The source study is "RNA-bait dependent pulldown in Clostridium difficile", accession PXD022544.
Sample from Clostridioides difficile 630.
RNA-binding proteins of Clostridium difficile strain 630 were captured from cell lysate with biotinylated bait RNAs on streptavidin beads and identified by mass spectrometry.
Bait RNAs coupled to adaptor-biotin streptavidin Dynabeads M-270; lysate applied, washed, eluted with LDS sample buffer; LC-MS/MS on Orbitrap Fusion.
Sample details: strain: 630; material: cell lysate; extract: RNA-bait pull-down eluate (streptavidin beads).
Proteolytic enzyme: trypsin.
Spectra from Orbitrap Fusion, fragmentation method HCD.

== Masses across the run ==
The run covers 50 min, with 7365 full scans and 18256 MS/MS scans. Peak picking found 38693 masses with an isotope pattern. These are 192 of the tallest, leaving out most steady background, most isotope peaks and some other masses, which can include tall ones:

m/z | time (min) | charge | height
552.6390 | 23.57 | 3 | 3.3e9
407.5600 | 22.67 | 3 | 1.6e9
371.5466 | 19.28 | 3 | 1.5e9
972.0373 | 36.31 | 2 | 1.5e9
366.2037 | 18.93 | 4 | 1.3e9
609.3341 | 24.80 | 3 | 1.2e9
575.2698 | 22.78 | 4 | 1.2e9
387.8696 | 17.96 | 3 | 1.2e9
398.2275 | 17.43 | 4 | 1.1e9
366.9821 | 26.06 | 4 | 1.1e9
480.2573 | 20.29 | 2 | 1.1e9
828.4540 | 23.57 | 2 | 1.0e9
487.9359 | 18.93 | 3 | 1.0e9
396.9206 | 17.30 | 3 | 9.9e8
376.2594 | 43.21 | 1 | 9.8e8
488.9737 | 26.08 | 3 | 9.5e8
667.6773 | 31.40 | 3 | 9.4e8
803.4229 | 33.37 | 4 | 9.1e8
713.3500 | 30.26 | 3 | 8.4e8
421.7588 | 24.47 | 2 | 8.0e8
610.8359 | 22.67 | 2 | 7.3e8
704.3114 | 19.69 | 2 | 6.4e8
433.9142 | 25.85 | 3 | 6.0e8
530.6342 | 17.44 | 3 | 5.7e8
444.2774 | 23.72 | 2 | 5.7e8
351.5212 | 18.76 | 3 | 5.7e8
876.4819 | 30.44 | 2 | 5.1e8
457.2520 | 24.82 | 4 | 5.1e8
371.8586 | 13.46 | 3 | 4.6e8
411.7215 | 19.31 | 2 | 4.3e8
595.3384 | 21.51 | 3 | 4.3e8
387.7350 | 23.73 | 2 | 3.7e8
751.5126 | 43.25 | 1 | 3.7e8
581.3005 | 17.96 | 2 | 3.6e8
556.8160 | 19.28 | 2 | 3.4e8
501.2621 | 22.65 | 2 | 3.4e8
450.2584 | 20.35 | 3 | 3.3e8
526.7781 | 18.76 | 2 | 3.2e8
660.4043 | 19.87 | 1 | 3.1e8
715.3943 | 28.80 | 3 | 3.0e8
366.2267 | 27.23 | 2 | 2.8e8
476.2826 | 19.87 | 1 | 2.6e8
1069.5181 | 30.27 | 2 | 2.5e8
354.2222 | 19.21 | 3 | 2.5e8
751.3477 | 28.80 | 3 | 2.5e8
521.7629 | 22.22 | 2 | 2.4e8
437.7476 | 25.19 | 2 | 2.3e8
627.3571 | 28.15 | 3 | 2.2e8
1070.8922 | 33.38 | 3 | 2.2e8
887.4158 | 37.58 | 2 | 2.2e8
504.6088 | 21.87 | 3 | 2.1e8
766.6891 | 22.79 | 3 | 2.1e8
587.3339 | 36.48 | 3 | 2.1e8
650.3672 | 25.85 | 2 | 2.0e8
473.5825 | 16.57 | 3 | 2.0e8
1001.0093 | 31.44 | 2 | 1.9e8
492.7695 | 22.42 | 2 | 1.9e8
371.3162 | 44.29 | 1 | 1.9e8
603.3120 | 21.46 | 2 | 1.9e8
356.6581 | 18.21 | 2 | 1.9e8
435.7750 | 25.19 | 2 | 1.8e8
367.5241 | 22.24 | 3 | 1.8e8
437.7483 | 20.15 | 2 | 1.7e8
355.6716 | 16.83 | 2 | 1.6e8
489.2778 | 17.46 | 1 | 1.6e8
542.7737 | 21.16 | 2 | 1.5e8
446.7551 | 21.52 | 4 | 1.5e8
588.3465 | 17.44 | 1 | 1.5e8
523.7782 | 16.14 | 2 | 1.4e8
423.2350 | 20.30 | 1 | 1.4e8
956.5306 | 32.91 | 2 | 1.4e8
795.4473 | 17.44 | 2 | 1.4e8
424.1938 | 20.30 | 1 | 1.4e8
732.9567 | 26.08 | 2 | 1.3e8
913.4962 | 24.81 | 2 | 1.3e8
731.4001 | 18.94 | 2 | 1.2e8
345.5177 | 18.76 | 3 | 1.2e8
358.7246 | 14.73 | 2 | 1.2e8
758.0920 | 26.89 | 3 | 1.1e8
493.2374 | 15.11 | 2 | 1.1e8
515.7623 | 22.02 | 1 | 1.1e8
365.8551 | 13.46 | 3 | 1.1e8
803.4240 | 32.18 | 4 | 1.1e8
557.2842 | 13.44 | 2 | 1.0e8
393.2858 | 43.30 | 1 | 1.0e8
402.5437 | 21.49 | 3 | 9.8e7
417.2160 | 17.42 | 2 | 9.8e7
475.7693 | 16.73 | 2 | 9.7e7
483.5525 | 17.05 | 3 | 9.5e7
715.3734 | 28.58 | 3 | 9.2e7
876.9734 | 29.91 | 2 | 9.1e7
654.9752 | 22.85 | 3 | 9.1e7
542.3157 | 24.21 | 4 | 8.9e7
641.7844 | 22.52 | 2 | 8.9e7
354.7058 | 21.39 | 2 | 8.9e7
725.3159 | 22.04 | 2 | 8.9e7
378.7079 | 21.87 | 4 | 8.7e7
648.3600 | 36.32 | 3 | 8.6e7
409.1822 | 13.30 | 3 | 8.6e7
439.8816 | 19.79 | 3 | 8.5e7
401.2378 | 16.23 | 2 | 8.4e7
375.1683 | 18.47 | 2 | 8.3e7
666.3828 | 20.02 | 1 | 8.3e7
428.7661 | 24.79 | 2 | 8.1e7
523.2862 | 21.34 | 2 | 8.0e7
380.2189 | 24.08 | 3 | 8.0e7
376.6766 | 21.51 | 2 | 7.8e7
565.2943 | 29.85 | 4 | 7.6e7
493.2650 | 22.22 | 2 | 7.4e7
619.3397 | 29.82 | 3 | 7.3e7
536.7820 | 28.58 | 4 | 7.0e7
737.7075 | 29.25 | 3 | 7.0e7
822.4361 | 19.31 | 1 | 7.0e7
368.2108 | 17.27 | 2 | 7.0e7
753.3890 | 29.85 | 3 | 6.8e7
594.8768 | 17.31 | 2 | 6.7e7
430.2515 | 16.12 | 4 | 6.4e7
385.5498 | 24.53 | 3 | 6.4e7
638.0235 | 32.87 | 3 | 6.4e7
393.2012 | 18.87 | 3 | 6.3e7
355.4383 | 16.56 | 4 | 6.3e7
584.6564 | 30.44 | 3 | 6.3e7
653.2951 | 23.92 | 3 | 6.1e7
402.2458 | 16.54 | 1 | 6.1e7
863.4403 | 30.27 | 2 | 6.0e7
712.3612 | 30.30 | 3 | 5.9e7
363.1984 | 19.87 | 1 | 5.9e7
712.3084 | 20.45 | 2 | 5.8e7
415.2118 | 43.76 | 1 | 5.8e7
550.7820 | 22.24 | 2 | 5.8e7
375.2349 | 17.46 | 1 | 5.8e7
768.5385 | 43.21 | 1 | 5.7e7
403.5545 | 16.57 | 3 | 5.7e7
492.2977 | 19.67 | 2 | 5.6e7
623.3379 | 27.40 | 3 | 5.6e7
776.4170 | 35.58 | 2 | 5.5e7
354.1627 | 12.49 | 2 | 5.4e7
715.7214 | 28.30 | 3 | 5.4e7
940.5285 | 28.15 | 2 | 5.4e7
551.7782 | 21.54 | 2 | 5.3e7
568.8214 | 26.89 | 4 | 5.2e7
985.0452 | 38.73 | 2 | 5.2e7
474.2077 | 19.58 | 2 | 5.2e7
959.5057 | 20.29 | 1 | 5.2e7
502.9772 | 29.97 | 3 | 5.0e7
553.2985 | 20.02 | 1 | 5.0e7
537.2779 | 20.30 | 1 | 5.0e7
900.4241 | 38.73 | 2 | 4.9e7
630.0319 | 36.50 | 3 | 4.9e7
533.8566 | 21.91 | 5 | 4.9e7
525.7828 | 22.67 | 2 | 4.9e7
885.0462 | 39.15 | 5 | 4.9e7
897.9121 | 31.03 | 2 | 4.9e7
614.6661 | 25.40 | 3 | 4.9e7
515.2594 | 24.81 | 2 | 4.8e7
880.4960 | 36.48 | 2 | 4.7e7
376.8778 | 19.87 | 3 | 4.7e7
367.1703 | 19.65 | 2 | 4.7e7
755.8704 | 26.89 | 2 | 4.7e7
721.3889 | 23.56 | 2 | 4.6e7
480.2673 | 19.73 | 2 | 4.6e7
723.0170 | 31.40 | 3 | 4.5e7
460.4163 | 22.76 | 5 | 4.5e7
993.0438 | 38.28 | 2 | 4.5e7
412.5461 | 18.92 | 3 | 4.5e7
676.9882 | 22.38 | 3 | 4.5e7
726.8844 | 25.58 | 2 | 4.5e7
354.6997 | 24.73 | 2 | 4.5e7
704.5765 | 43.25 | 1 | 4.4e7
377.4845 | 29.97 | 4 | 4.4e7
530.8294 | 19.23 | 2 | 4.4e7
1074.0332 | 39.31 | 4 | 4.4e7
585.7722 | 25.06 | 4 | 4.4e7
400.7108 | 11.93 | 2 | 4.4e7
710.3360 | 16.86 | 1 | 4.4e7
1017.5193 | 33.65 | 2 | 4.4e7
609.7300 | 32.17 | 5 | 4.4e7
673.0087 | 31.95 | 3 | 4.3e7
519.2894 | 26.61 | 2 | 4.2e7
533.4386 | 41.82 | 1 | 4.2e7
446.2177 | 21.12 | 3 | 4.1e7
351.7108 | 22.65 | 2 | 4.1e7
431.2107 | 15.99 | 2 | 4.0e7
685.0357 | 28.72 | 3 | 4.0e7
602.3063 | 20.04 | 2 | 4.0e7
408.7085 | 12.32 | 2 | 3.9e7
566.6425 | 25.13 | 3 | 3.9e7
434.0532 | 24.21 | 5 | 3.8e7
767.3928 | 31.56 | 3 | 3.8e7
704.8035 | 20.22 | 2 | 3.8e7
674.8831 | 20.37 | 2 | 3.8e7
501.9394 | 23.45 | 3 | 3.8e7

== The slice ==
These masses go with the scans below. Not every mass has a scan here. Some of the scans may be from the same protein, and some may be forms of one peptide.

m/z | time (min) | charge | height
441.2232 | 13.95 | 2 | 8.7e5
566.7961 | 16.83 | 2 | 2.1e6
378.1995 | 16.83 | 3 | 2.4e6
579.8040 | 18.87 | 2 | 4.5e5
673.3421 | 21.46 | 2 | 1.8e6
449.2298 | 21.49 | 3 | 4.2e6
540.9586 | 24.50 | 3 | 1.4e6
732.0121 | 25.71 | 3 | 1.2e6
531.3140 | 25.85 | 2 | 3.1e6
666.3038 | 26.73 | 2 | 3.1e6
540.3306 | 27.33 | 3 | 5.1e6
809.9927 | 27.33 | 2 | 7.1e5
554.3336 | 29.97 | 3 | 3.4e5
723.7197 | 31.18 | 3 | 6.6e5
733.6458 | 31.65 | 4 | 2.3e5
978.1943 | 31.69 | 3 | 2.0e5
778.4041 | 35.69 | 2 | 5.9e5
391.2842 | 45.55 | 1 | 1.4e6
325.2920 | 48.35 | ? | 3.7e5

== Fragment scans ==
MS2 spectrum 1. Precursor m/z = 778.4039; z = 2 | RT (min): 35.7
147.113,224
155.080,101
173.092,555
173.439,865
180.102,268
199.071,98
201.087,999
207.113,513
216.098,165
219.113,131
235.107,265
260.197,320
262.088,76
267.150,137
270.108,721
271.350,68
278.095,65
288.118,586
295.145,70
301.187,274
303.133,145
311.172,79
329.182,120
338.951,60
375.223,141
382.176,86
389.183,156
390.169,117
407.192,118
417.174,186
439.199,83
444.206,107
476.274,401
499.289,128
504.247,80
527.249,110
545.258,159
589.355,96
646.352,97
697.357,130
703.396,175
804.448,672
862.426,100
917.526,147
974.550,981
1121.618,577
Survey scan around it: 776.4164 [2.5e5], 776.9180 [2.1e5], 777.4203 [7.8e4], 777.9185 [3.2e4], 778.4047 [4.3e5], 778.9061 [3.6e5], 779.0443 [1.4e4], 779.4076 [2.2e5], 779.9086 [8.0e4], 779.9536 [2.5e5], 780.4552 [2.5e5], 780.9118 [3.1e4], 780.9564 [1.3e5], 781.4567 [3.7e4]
Sequences that fit: {"AESFFGITNLTDIK": "99%"}
Protein: Protein translocase subunit SecA 2 (secA2, Q183M9)
Peak annotations: 147.113: y1 | 173.092: a2 | 201.087: b2 | 207.113: internal-SF-CO | 216.098: internal-TN | 235.107: internal-SF | 260.197: y2 | 267.150: internal-FF-CO | 270.108: b3-H2O | 288.118: b3 | 295.145: internal-FF | 311.172: internal-ITN-H2O | 329.182: internal-ITN | 375.223: y3 | 382.176: internal-SFF | 417.174: b4-H2O | 439.199: internal-SFFG | 444.206: internal-NLTD | 476.274: y4 | 589.355: y5 | 703.396: y6 | 804.448: y7 | 917.526: y8 | 974.550: y9 | 1121.618: y10

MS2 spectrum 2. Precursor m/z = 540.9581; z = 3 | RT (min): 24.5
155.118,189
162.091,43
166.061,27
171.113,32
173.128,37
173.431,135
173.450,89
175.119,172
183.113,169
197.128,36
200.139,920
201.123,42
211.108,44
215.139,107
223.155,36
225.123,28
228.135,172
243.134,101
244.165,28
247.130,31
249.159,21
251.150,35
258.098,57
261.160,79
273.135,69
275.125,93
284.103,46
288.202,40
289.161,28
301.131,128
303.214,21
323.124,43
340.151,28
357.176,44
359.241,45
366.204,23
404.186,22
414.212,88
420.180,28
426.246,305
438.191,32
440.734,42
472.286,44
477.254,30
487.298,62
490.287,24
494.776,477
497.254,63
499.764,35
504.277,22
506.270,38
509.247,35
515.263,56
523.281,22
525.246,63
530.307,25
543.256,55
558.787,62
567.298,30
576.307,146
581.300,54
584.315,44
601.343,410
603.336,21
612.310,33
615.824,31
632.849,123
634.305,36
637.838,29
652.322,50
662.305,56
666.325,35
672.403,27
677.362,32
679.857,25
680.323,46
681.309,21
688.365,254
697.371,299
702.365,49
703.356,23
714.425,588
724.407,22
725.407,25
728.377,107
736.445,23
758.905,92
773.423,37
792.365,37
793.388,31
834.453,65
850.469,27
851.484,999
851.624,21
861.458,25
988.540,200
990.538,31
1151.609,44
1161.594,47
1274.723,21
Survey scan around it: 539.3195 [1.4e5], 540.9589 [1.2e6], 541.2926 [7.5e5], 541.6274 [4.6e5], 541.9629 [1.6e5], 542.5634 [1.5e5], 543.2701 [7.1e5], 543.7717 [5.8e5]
Sequences that fit: {"NIELYHHINQALR": "99%"}
Protein: Protein translocase subunit SecA 2 (secA2, Q183M9)
Peak annotations: 175.119: y1 | 200.139: a2 | 211.108: b2-NH3 | 215.139: internal-IE-CO | 223.155: internal-HI-CO | 225.123: internal-IE-H2O | 228.135: b2 | 243.134: internal-IE | 247.130: internal-HH-CO | 251.150: internal-HI | 273.135: internal-YH-CO | 275.125: internal-HH | 288.202: y2 | 301.131: internal-YH | 340.151: b3-NH3 | 357.176: b3 | 359.241: y3 | 414.212: internal-LYH | 426.246: y7 2+ | 438.191: internal-YHH | 487.298: y4 | 494.776: y8 2+ | 543.256: internal-ELYH | 558.787: b9-H2O 2+ | 576.307: y9 2+ | 584.315: y5-NH3 | 601.343: y5 | 632.849: y10 2+ | 688.365: y11-H2O 2+ | 697.371: y11 2+ | 714.425: y6 | 834.453: y7-NH3 | 851.484: y7 | 988.540: y8 | 1151.609: y9

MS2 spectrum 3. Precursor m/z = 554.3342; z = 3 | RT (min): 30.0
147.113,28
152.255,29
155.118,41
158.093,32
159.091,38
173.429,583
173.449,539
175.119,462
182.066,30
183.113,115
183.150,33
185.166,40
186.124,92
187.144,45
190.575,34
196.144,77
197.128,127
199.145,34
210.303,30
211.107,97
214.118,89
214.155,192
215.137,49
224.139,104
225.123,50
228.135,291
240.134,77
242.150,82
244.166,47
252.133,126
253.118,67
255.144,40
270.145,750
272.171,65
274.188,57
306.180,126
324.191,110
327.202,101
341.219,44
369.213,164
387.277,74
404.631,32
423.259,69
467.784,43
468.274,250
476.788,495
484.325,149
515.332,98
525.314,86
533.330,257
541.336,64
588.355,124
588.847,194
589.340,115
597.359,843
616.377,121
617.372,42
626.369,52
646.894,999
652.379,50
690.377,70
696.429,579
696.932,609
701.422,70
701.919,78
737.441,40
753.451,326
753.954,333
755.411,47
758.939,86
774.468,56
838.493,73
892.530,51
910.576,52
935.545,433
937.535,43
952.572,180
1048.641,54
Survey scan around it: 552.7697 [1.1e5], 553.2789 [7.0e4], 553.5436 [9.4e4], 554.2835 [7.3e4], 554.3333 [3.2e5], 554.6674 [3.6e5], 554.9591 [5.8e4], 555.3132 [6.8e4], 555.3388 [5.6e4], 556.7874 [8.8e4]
Sequences that fit: {"(ac)-LNVVQIPTNRPVIR": "80%", "something else": "20%"}
Protein: Protein translocase subunit SecA 2 (secA2, Q183M9), if the peptide is right
Peak annotations: 158.093: y1-NH3 | 175.119: y1 | 186.124: internal-NV-CO | 197.128: internal-PV | 199.145: internal-VV | 214.118: internal-NV | 228.135: internal-VQ | 242.150: a2 | 252.133: b2-H2O | 253.118: b2-NH3 | 270.145: b2 | 327.202: internal-VVQ | 341.219: a3 | 369.213: b3 | 467.784: y8-H2O 2+ | 476.788: y8 2+ | 484.325: y4 | 533.330: y9 2+ | 588.355: y10-H2O 2+ | 588.847: y10-NH3 2+ | 589.340: b10 2+ | 597.359: y10 2+ | 646.894: y11 2+ | 696.429: y12 2+ | 696.932: y12 2+ isotope | 737.441: y6-NH3 | 753.451: y13 2+ | 753.954: y13 2+ isotope | 838.493: y7-NH3 | 935.545: y8-NH3 | 952.572: y8

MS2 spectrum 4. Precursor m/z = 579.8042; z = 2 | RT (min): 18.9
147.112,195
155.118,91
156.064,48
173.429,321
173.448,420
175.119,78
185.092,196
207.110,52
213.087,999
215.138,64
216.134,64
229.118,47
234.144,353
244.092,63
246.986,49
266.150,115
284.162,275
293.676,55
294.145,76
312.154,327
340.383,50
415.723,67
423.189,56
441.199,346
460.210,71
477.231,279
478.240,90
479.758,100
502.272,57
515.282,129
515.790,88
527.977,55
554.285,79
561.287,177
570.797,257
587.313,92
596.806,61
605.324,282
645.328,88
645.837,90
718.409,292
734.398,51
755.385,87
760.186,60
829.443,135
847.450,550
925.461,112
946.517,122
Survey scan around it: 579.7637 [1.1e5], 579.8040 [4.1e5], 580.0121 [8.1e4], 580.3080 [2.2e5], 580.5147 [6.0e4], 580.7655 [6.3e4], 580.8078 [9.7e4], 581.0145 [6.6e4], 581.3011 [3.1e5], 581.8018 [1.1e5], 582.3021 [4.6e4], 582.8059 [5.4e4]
Sequences that fit: {"(+26)-EGVEIKNESK": "90%"}
Protein: Protein translocase subunit SecA 2 (secA2, Q183M9)
Peak annotations: 147.112: y1 | 156.064: b1 | 185.092: a2 | 213.087: b2 | 216.134: y2-H2O | 229.118: internal-VE | 234.144: y2 | 244.092: internal-NE | 284.162: a3 | 294.145: b3-H2O | 312.154: b3 | 423.189: b4-H2O | 441.199: b4 | 460.210: y4-NH3 | 477.231: y4 | 502.272: y9 2+ | 554.285: b5 | 570.797: parent-H2O 2+ | 587.313: y5-H2O | 605.324: y5 | 718.409: y6 | 829.443: y7-H2O | 847.450: y7 | 925.461: b8 | 946.517: y8

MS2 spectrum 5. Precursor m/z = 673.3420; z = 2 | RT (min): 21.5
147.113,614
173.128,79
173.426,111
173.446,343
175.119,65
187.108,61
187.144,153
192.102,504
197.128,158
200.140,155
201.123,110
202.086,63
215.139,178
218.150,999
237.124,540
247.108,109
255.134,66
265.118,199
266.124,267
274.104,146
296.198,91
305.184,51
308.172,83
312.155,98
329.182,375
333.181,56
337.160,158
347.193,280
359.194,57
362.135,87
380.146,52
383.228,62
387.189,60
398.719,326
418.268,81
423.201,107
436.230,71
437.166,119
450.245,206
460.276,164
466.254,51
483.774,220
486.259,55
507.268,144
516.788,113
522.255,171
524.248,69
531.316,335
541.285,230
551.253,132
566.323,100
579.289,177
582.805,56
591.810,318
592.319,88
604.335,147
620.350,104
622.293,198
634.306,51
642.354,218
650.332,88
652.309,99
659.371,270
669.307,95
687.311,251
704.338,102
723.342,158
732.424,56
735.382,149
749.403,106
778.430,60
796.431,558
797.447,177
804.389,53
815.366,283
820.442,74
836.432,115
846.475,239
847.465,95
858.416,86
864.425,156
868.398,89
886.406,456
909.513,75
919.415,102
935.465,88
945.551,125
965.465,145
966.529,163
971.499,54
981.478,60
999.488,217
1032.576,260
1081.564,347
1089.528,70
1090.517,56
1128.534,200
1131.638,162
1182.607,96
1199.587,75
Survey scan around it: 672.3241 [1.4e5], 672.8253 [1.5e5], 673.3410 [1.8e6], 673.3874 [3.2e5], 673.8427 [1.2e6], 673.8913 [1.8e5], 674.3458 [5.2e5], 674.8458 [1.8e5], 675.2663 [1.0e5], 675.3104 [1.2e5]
Sequences that fit: {"YTDGLHQAIEAK": "99%"}
Protein: Protein translocase subunit SecA 2 (secA2, Q183M9)
Peak annotations: 147.113: y1 | 200.140: y2-H2O | 201.123: y2-NH3 | 218.150: y2 | 237.124: a2 | 247.108: b2-H2O | 265.118: b2 | 266.124: internal-HQ | 274.104: internal-TDG | 308.172: internal-GLH | 329.182: y3-H2O | 337.160: internal-HQA | 347.193: y3 | 362.135: b3-H2O | 380.146: b3 | 387.189: internal-TDGL | 398.719: y7 2+ | 423.201: internal-DGLH | 436.230: internal-GLHQ | 437.166: b4 | 450.245: internal-LHQA | 460.276: y4 | 483.774: y9 2+ | 531.316: y5 | 541.285: y10 2+ | 582.805: y11-H2O 2+ | 591.810: y11 2+ | 659.371: y6 | 669.307: b6-H2O | 687.311: b6 | 796.431: y7 | 815.366: b7 | 858.416: a8 | 868.398: b8-H2O | 886.406: b8 | 909.513: y8 | 966.529: y9 | 971.499: a9 | 981.478: b9-H2O | 999.488: b9 | 1081.564: y10 | 1128.534: b10 | 1182.607: y11

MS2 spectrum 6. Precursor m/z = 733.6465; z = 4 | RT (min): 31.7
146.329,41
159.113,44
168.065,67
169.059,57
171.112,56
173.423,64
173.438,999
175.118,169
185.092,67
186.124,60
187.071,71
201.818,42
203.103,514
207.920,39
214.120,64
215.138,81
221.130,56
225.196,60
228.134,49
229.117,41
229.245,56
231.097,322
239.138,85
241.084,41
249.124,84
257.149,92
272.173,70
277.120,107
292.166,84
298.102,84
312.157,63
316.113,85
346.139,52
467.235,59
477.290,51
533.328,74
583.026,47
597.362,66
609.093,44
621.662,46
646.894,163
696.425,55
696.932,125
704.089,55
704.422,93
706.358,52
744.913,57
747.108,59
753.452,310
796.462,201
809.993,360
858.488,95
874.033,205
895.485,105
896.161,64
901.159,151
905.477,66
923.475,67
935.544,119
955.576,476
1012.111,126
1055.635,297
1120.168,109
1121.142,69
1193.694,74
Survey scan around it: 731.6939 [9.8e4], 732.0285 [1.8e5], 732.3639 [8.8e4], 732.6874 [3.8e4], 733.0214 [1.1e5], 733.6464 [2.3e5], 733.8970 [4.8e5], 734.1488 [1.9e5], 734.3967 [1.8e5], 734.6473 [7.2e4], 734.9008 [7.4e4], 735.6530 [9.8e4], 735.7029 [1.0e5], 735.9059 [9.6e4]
Sequences that fit: {"TEEGEFESIYKLNVVQIPTNRPVIR": "99%"}
Protein: Protein translocase subunit SecA 2 (secA2, Q183M9)
Peak annotations: 169.059: internal-EG-H2O | 175.118: y1 | 186.124: internal-NV-CO | 187.071: internal-EG | 203.103: a2 | 214.120: internal-NV | 228.134: internal-LN | 231.097: b2 | 249.124: internal-EF-CO | 277.120: internal-EF | 292.166: internal-YK | 298.102: internal-EEG-H2O | 316.113: internal-EEG | 533.328: y9 2+ | 583.026: y15 3+ | 597.362: y10 2+ | 646.894: y11 2+ | 696.425: y12 2+ | 704.089: y18 3+ | 704.422: y18 3+ isotope | 747.108: y19 3+ | 753.452: y13 2+ | 809.993: y14 2+ | 874.033: y15 2+ | 901.159: y23 3+ | 935.544: y8-NH3 | 955.576: y16 2+ | 1012.111: y17 2+ | 1055.635: y18 2+ | 1120.168: y19 2+ | 1193.694: y10

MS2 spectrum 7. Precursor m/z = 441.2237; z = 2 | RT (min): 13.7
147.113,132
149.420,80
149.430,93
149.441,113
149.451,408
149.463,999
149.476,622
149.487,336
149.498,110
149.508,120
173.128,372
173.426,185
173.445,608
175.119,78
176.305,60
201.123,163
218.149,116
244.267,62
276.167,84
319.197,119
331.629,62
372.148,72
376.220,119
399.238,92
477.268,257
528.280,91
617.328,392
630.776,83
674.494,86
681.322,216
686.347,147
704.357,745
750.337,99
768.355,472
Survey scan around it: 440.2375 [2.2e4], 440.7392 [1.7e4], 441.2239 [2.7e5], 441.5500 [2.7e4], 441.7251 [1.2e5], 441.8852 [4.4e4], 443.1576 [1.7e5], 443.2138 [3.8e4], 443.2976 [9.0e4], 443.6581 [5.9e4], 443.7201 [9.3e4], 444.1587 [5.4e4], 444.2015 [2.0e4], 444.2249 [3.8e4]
Sequences that fit: {"LSGM(ox)TGTAK": "99%"}
Protein: Protein translocase subunit SecA 2 (secA2, Q183M9) (or a close relative)
Peak annotations: 147.113: y1 | 173.128: a2 | 201.123: b2 | 218.149: y2 | 319.197: y3 | 376.220: y4 | 477.268: y5 | 617.328: y7-CH4SO | 681.322: y7 | 704.357: y8-CH4SO | 750.337: y8-H2O | 768.355: y8

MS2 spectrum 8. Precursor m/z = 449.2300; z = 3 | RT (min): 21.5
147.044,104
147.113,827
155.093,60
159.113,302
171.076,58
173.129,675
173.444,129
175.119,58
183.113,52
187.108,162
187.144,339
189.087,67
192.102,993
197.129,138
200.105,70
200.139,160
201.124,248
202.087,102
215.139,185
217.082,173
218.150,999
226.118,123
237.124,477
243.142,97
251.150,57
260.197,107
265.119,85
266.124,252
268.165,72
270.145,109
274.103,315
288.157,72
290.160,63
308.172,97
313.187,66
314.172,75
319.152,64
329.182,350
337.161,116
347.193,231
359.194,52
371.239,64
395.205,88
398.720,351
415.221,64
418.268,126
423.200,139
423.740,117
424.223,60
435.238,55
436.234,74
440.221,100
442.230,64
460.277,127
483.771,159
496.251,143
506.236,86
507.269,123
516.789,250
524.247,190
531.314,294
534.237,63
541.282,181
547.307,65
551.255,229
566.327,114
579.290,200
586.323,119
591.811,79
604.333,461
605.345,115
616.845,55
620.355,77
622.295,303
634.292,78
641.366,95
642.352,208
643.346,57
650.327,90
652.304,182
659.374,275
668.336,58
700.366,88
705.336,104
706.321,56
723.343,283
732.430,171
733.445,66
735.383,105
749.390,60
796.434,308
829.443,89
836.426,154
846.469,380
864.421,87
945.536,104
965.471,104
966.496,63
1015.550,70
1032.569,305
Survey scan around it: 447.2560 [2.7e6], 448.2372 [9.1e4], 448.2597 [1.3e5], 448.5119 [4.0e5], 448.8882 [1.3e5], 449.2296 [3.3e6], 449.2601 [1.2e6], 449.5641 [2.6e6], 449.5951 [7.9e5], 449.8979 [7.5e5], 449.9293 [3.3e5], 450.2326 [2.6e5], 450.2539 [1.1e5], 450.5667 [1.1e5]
Same neutral mass as scan 5, at another charge and at about the same time. Recurring here: scan 5's y4, y5, y6, y7, y7 2+, y9 2+, y10 2+ and y11 2+.
Sequences that fit: {"YTDGLHQAIEAK": "98%"}
Protein: Protein translocase subunit SecA 2 (secA2, Q183M9)
Peak annotations: 147.113: y1 | 200.139: y2-H2O | 201.124: y2-NH3 | 218.150: y2 | 237.124: a2 | 265.119: b2 | 274.103: internal-TDG | 308.172: internal-GLH | 313.187: internal-QAI | 314.172: internal-AIE | 329.182: y3-H2O | 337.161: internal-HQA | 347.193: y3 | 398.720: y7 2+ | 423.200: internal-DGLH | 436.234: internal-GLHQ | 442.230: internal-QAIE | 460.277: y4 | 483.771: y9 2+ | 531.314: y5 | 541.282: y10 2+ | 591.811: y11 2+ | 641.366: y6-H2O | 642.352: y6-NH3 | 659.374: y6 | 796.434: y7
Probable second peptide in the scan: ITVSVNKGEGTLK (3+, m/z 449.26): 215.139: b2 | 260.197: y2 | 418.268: y4 | 547.307: y5 | 604.333: y6 | 732.430: y7 | 846.469: y8 | 945.536: y9 | 1032.569: y10

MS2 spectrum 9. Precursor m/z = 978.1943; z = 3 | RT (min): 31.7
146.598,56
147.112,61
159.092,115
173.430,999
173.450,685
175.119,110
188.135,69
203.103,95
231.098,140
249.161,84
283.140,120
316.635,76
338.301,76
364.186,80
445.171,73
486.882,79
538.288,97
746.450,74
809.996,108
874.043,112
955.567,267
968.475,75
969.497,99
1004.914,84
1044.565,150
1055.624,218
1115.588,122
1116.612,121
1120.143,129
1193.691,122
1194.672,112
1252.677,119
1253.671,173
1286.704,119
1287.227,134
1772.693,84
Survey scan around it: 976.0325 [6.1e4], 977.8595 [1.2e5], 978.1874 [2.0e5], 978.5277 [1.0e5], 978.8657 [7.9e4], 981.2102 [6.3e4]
Sequences that fit: {"TEEGEFESIYKLNVVQIPTNRPVIR as its M+1 isotope": "90%"}
Protein: Protein translocase subunit SecA 2 (secA2, Q183M9)
Peak annotations: 175.119: y1 | 203.103: a2 | 231.098: b2 | 364.186: internal-SIY | 809.996: y14 2+ | 874.043: y15 2+ | 955.567: y16 2+ | 1055.624: y18 2+ | 1120.143: y19 2+ | 1193.691: y10 | 1286.704: y22 2+

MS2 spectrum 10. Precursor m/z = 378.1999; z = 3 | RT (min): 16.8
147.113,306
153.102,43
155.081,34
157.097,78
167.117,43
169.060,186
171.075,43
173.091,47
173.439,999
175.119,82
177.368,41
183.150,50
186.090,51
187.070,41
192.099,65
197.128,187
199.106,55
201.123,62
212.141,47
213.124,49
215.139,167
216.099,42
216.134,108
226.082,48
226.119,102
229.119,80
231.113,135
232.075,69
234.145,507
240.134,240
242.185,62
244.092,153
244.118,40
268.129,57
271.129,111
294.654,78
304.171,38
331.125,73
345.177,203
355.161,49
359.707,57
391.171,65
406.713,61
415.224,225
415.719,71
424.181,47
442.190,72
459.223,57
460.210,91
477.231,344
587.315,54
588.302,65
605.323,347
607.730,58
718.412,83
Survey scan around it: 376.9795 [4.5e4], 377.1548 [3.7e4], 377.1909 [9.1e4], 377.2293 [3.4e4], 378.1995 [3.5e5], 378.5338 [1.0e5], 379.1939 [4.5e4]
Relative to scan 4, this peptide measures about 26.02 Da lighter. Recurring here: scan 4's y1, y2, y4, y5 and y6. Moved by the same mass: that scan's b2 to 187.070.
Sequences that fit: {"EGVEIKNESK": "99%"}
Protein: Protein translocase subunit SecA 2 (secA2, Q183M9)
Peak annotations: 147.113: y1 | 157.097: internal-GV | 169.060: b2-H2O | 173.091: y3-H2O 2+ | 187.070: b2 | 201.123: internal-VE-CO | 216.099: internal-NE-CO | 216.134: y2-H2O | 226.082: internal-NE-H2O | 229.119: internal-VE | 234.145: y2 | 242.185: internal-IK | 244.092: internal-NE | 268.129: b3-H2O | 294.654: y5-NH3 2+ | 331.125: internal-NES | 345.177: y3-H2O | 359.707: y6 2+ | 415.224: y7-H2O 2+ | 415.719: y7-NH3 2+ | 459.223: y4-H2O | 460.210: y4-NH3 | 477.231: y4 | 587.315: y5-H2O | 588.302: y5-NH3 | 605.323: y5 | 718.412: y6

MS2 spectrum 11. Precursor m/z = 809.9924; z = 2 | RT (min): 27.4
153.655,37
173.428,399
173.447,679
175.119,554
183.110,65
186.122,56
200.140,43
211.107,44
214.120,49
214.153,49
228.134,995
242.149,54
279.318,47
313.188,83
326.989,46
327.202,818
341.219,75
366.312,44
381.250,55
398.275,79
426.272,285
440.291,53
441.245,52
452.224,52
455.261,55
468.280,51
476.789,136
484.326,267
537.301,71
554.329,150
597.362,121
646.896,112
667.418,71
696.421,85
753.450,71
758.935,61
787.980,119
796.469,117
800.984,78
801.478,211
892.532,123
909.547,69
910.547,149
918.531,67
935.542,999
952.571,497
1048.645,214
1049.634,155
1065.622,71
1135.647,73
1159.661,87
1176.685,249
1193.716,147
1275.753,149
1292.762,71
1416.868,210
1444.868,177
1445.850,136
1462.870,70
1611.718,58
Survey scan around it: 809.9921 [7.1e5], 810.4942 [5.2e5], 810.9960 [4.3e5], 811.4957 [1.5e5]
Relative to scan 6, the neutral mass is about 1312.59 Da lighter. Recurring here: that scan's y1, y10, y10 2+, y11 2+, y12 2+ and y13 2+.
Sequences that fit: {"LNVVQIPTNRPVIR": "99%"}
Protein: Protein translocase subunit SecA 2 (secA2, Q183M9)
Peak annotations: 175.119: y1 | 200.140: a2 | 211.107: b2-NH3 | 214.120: internal-NV | 228.134: b2 | 242.149: internal-QI | 313.188: internal-NVV | 327.202: b3 | 341.219: internal-VQI | 398.275: a4 | 426.272: b4 | 441.245: internal-NVVQ | 468.280: y8-NH3 2+ | 476.789: y8 2+ | 484.326: y4 | 537.301: b5-NH3 | 554.329: b5 | 597.362: y10 2+ | 646.896: y11 2+ | 667.418: b6 | 696.421: y12 2+ | 753.450: y13 2+ | 800.984: parent-H2O 2+ | 801.478: parent-NH3 2+ | 935.542: y8-NH3 | 952.571: y8 | 1135.647: b10 | 1176.685: y10-NH3 | 1193.716: y10 | 1275.753: y11-NH3 | 1292.762: y11 | 1416.868: a13 | 1444.868: b13

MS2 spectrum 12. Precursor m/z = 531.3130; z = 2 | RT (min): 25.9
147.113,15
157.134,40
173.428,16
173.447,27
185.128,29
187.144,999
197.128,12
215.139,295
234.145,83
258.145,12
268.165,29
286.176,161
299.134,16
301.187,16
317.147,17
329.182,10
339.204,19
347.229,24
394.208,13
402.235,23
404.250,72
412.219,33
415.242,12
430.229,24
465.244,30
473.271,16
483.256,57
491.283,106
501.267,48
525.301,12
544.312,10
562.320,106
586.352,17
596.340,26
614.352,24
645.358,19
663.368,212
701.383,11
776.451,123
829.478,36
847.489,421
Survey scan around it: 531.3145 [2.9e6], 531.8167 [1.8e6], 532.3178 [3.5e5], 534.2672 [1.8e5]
Sequences that fit: {"TIALTASGISK": "50%", "TIALTASGLSK": "50%"}
Protein: Protein translocase subunit SecA 2 (secA2, Q183M9)
Peak annotations under the best match: 147.113: y1 | 157.134: internal-IA-CO | 185.128: internal-IA | 187.144: a2 | 197.128: b2-H2O | 215.139: b2 | 234.145: y2 | 258.145: internal-SGI | 268.165: b3-H2O | 286.176: b3 | 317.147: internal-TASG | 329.182: internal-ASGI | 347.229: y3 | 404.250: y4 | 415.242: y9-H2O 2+ | 473.271: y5-H2O | 491.283: y5 | 544.312: y6-H2O | 562.320: y6 | 645.358: y7-H2O | 663.368: y7 | 776.451: y8 | 829.478: y9-H2O | 847.489: y9

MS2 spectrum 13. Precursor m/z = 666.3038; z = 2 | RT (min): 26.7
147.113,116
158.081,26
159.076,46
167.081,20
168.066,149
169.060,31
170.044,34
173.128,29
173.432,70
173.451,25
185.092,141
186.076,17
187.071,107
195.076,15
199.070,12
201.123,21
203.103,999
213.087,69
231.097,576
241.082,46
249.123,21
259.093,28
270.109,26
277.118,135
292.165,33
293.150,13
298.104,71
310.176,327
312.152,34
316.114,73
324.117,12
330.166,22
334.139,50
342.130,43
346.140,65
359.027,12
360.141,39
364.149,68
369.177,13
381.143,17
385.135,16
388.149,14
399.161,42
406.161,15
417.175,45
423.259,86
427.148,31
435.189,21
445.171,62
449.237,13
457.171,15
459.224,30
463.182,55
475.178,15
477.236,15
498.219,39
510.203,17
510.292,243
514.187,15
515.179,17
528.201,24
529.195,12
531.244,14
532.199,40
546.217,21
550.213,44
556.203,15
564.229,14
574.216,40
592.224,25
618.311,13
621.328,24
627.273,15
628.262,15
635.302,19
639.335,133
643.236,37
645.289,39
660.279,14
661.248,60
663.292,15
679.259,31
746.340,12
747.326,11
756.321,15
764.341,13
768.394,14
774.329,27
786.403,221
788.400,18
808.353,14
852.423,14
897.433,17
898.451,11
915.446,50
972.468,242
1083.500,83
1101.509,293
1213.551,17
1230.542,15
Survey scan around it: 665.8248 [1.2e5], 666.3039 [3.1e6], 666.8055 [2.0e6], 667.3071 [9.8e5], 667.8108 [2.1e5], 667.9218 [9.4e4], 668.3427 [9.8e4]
Sequences that fit: {"TEEGEFESIYK": "99%"}
Protein: Protein translocase subunit SecA 2 (secA2, Q183M9)
Peak annotations: 147.113: y1 | 159.076: internal-EG-CO | 169.060: internal-EG-H2O | 173.128: internal-SI-CO | 187.071: internal-EG | 201.123: internal-SI | 203.103: a2 | 213.087: b2-H2O | 231.097: b2 | 241.082: internal-EE-H2O | 249.123: internal-EF-CO | 259.093: internal-EE | 277.118: internal-EF | 292.165: y2-H2O | 293.150: y2-NH3 | 298.104: internal-EEG-H2O | 310.176: y2 | 316.114: internal-EEG | 330.166: internal-ESI | 334.139: internal-GEF | 342.130: b3-H2O | 346.140: internal-FES-H2O | 360.141: b3 | 364.149: internal-FES | 388.149: internal-EFE-H2O | 406.161: internal-EFE | 423.259: y3 | 463.182: internal-EGEF | 477.236: internal-FESI | 510.292: y4 | 621.328: y5-H2O | 639.335: y5 | 768.394: y6-H2O | 786.403: y6 | 897.433: y7-H2O | 915.446: y7 | 972.468: y8 | 1083.500: y9-H2O | 1101.509: y9 | 1230.542: y10

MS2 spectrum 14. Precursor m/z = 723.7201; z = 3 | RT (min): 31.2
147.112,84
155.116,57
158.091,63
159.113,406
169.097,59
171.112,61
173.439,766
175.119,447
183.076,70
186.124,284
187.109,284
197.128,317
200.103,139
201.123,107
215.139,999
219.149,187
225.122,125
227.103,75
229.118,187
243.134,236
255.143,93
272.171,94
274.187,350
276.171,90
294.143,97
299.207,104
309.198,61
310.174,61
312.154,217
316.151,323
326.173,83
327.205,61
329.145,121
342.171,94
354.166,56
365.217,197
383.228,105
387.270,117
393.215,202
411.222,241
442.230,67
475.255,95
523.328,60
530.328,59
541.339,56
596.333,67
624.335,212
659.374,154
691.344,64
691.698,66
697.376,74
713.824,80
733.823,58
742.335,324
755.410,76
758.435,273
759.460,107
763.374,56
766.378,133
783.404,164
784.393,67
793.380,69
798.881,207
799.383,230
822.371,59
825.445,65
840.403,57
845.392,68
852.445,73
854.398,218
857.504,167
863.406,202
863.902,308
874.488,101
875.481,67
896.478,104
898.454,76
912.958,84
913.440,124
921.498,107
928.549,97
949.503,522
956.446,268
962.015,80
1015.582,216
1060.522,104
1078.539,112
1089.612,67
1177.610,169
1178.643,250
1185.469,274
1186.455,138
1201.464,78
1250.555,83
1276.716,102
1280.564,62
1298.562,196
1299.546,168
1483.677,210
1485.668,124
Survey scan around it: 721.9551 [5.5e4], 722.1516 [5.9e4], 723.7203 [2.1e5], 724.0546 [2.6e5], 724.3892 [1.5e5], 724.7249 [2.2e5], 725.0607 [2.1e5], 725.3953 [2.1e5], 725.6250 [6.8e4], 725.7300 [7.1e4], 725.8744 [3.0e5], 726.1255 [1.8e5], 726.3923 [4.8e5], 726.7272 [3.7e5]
Sequences that fit: {"VFKTEEEKYSAVVEEIIR": "90%"}
Protein: Protein translocase subunit SecA 2 (secA2, Q183M9)
Peak annotations: 158.091: y1-NH3 | 175.119: y1 | 219.149: a2 | 530.328: y4 | 659.374: y5 | 758.435: y6 | 845.392: b7-H2O | 857.504: y7 | 863.406: b7 | 928.549: y8 | 962.015: y16 2+ | 1015.582: y9 | 1178.643: y10

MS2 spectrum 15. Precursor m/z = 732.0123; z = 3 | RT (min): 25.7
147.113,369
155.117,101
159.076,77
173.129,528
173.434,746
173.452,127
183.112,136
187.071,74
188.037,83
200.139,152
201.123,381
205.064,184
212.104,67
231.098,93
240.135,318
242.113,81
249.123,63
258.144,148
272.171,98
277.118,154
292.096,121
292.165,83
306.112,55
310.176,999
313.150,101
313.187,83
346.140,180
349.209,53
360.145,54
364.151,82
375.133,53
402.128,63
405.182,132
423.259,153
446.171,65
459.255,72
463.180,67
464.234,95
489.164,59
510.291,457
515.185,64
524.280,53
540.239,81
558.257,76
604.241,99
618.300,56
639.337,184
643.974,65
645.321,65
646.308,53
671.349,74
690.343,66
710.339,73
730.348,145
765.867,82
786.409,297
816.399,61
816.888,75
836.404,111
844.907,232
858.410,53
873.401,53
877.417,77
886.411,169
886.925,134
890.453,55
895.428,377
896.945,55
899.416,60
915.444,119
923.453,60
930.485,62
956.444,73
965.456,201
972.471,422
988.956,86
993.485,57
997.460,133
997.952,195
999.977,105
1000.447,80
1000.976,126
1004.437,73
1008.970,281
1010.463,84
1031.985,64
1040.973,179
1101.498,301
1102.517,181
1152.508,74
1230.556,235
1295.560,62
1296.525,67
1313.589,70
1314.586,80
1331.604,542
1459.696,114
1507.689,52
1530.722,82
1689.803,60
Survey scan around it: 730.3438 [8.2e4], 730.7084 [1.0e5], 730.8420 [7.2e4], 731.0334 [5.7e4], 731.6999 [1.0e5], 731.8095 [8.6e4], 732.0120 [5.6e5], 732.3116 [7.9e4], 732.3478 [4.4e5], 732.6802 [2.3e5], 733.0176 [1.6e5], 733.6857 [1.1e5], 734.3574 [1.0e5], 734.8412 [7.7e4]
Compared with scan 7, this peptide measures about 1312.58 Da heavier. Recurring here: that scan's b2 and y1. Shifted by that mass: scan 7's y2 to 1530.722 (y13 here).
Sequences that fit: {"LSGM(ox)TGTAKTEEGEFESIYK": "99%"}
Protein: Protein translocase subunit SecA 2 (secA2, Q183M9)
Peak annotations: 147.113: y1 | 159.076: internal-TG | 173.129: a2 | 183.112: b2-H2O | 187.071: internal-EG | 200.139: internal-AK | 201.123: b2 | 205.064: internal-GM(ox) | 231.098: internal-TE | 240.135: b3-H2O | 249.123: internal-EF-CO | 258.144: b3 | 277.118: internal-EF | 292.096: internal-SGM(ox) | 292.165: y2-H2O | 306.112: internal-GM(ox)T | 310.176: y2 | 346.140: internal-FES-H2O | 364.151: internal-FES | 405.182: b4 | 423.259: y3 | 463.180: internal-EGEF | 510.291: y4 | 639.337: y5 | 730.348: y12 2+ | 765.867: y13 2+ | 786.409: y6 | 816.399: y14 2+ | 836.404: y15-NH3 2+ | 844.907: y15 2+ | 886.411: y16-H2O 2+ | 886.925: y16-NH3 2+ | 895.428: y16 2+ | 915.444: y7 | 965.456: y18-CH4SO 2+ | 972.471: y8 | 988.956: y18-NH3 2+ | 997.460: y18 2+ | 1008.970: y19-CH4SO 2+ | 1031.985: y19-H2O 2+ | 1040.973: y19 2+ | 1101.498: y9 | 1230.556: y10 | 1313.589: y11-H2O | 1314.586: y11-NH3 | 1331.604: y11 | 1459.696: y12 | 1530.722: y13

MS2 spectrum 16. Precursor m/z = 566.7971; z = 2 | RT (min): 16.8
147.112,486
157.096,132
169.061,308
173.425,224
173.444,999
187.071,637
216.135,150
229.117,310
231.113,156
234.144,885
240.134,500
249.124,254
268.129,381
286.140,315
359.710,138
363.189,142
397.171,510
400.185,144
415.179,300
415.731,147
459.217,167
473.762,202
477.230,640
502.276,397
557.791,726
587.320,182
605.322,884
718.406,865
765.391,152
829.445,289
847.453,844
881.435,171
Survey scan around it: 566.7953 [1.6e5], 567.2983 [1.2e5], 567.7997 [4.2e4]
Same neutral mass as scan 10, in a different charge state and at about the same time. Shared peaks include that scan's b2, y1, y2, y4, y5, y6 and y6 2+.
Sequences that fit: {"EGVEIKNESK": "99%"}
Protein: Protein translocase subunit SecA 2 (secA2, Q183M9)
Peak annotations: 147.112: y1 | 157.096: internal-GV | 169.061: b2-H2O | 187.071: b2 | 216.135: y2-H2O | 229.117: internal-VE | 234.144: y2 | 268.129: b3-H2O | 286.140: b3 | 359.710: y6 2+ | 363.189: y3 | 397.171: b4-H2O | 415.179: b4 | 459.217: y4-H2O | 473.762: y8 2+ | 477.230: y4 | 502.276: y9 2+ | 557.791: parent-H2O 2+ | 587.320: y5-H2O | 605.322: y5 | 718.406: y6 | 829.445: y7-H2O | 847.453: y7 | 881.435: b8-H2O

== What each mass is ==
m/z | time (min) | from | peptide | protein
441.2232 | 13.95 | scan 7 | LSGM(ox)TGTAK | secA2 (or a close relative)
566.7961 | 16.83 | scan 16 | EGVEIKNESK | secA2
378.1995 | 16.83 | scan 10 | EGVEIKNESK | secA2
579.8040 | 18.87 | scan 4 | (+26)-EGVEIKNESK | secA2
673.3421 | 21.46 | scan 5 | YTDGLHQAIEAK | secA2
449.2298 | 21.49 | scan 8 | YTDGLHQAIEAK | secA2
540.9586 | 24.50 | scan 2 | NIELYHHINQALR | secA2
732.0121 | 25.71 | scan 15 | LSGM(ox)TGTAKTEEGEFESIYK | secA2
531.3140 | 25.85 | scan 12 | TIALTASGISK (I or L uncertain) | secA2
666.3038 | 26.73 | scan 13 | TEEGEFESIYK | secA2
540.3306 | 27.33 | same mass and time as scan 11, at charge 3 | LNVVQIPTNRPVIR | secA2
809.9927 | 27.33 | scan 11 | LNVVQIPTNRPVIR | secA2
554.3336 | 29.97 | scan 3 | (ac)-LNVVQIPTNRPVIR (uncertain) | secA2, if the peptide is right
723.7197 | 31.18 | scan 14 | VFKTEEEKYSAVVEEIIR | secA2
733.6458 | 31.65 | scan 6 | TEEGEFESIYKLNVVQIPTNRPVIR | secA2
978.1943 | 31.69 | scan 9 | TEEGEFESIYKLNVVQIPTNRPVIR as its M+1 isotope | secA2
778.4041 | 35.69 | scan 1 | AESFFGITNLTDIK | secA2
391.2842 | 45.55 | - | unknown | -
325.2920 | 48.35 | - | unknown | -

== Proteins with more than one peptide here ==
- Scans 1, 2, 4, 5, 6, 7, 8, 9, 10, 11, 12, 13, 14, 15 and 16: 11 peptides of Protein translocase subunit SecA 2 (secA2, Q183M9). These scans cover residues 257-294, 328-349, 366-399 and 406-423 of its 781 residues. 1 of the peptides could also come from a close relative. Scan 3 may belong here too.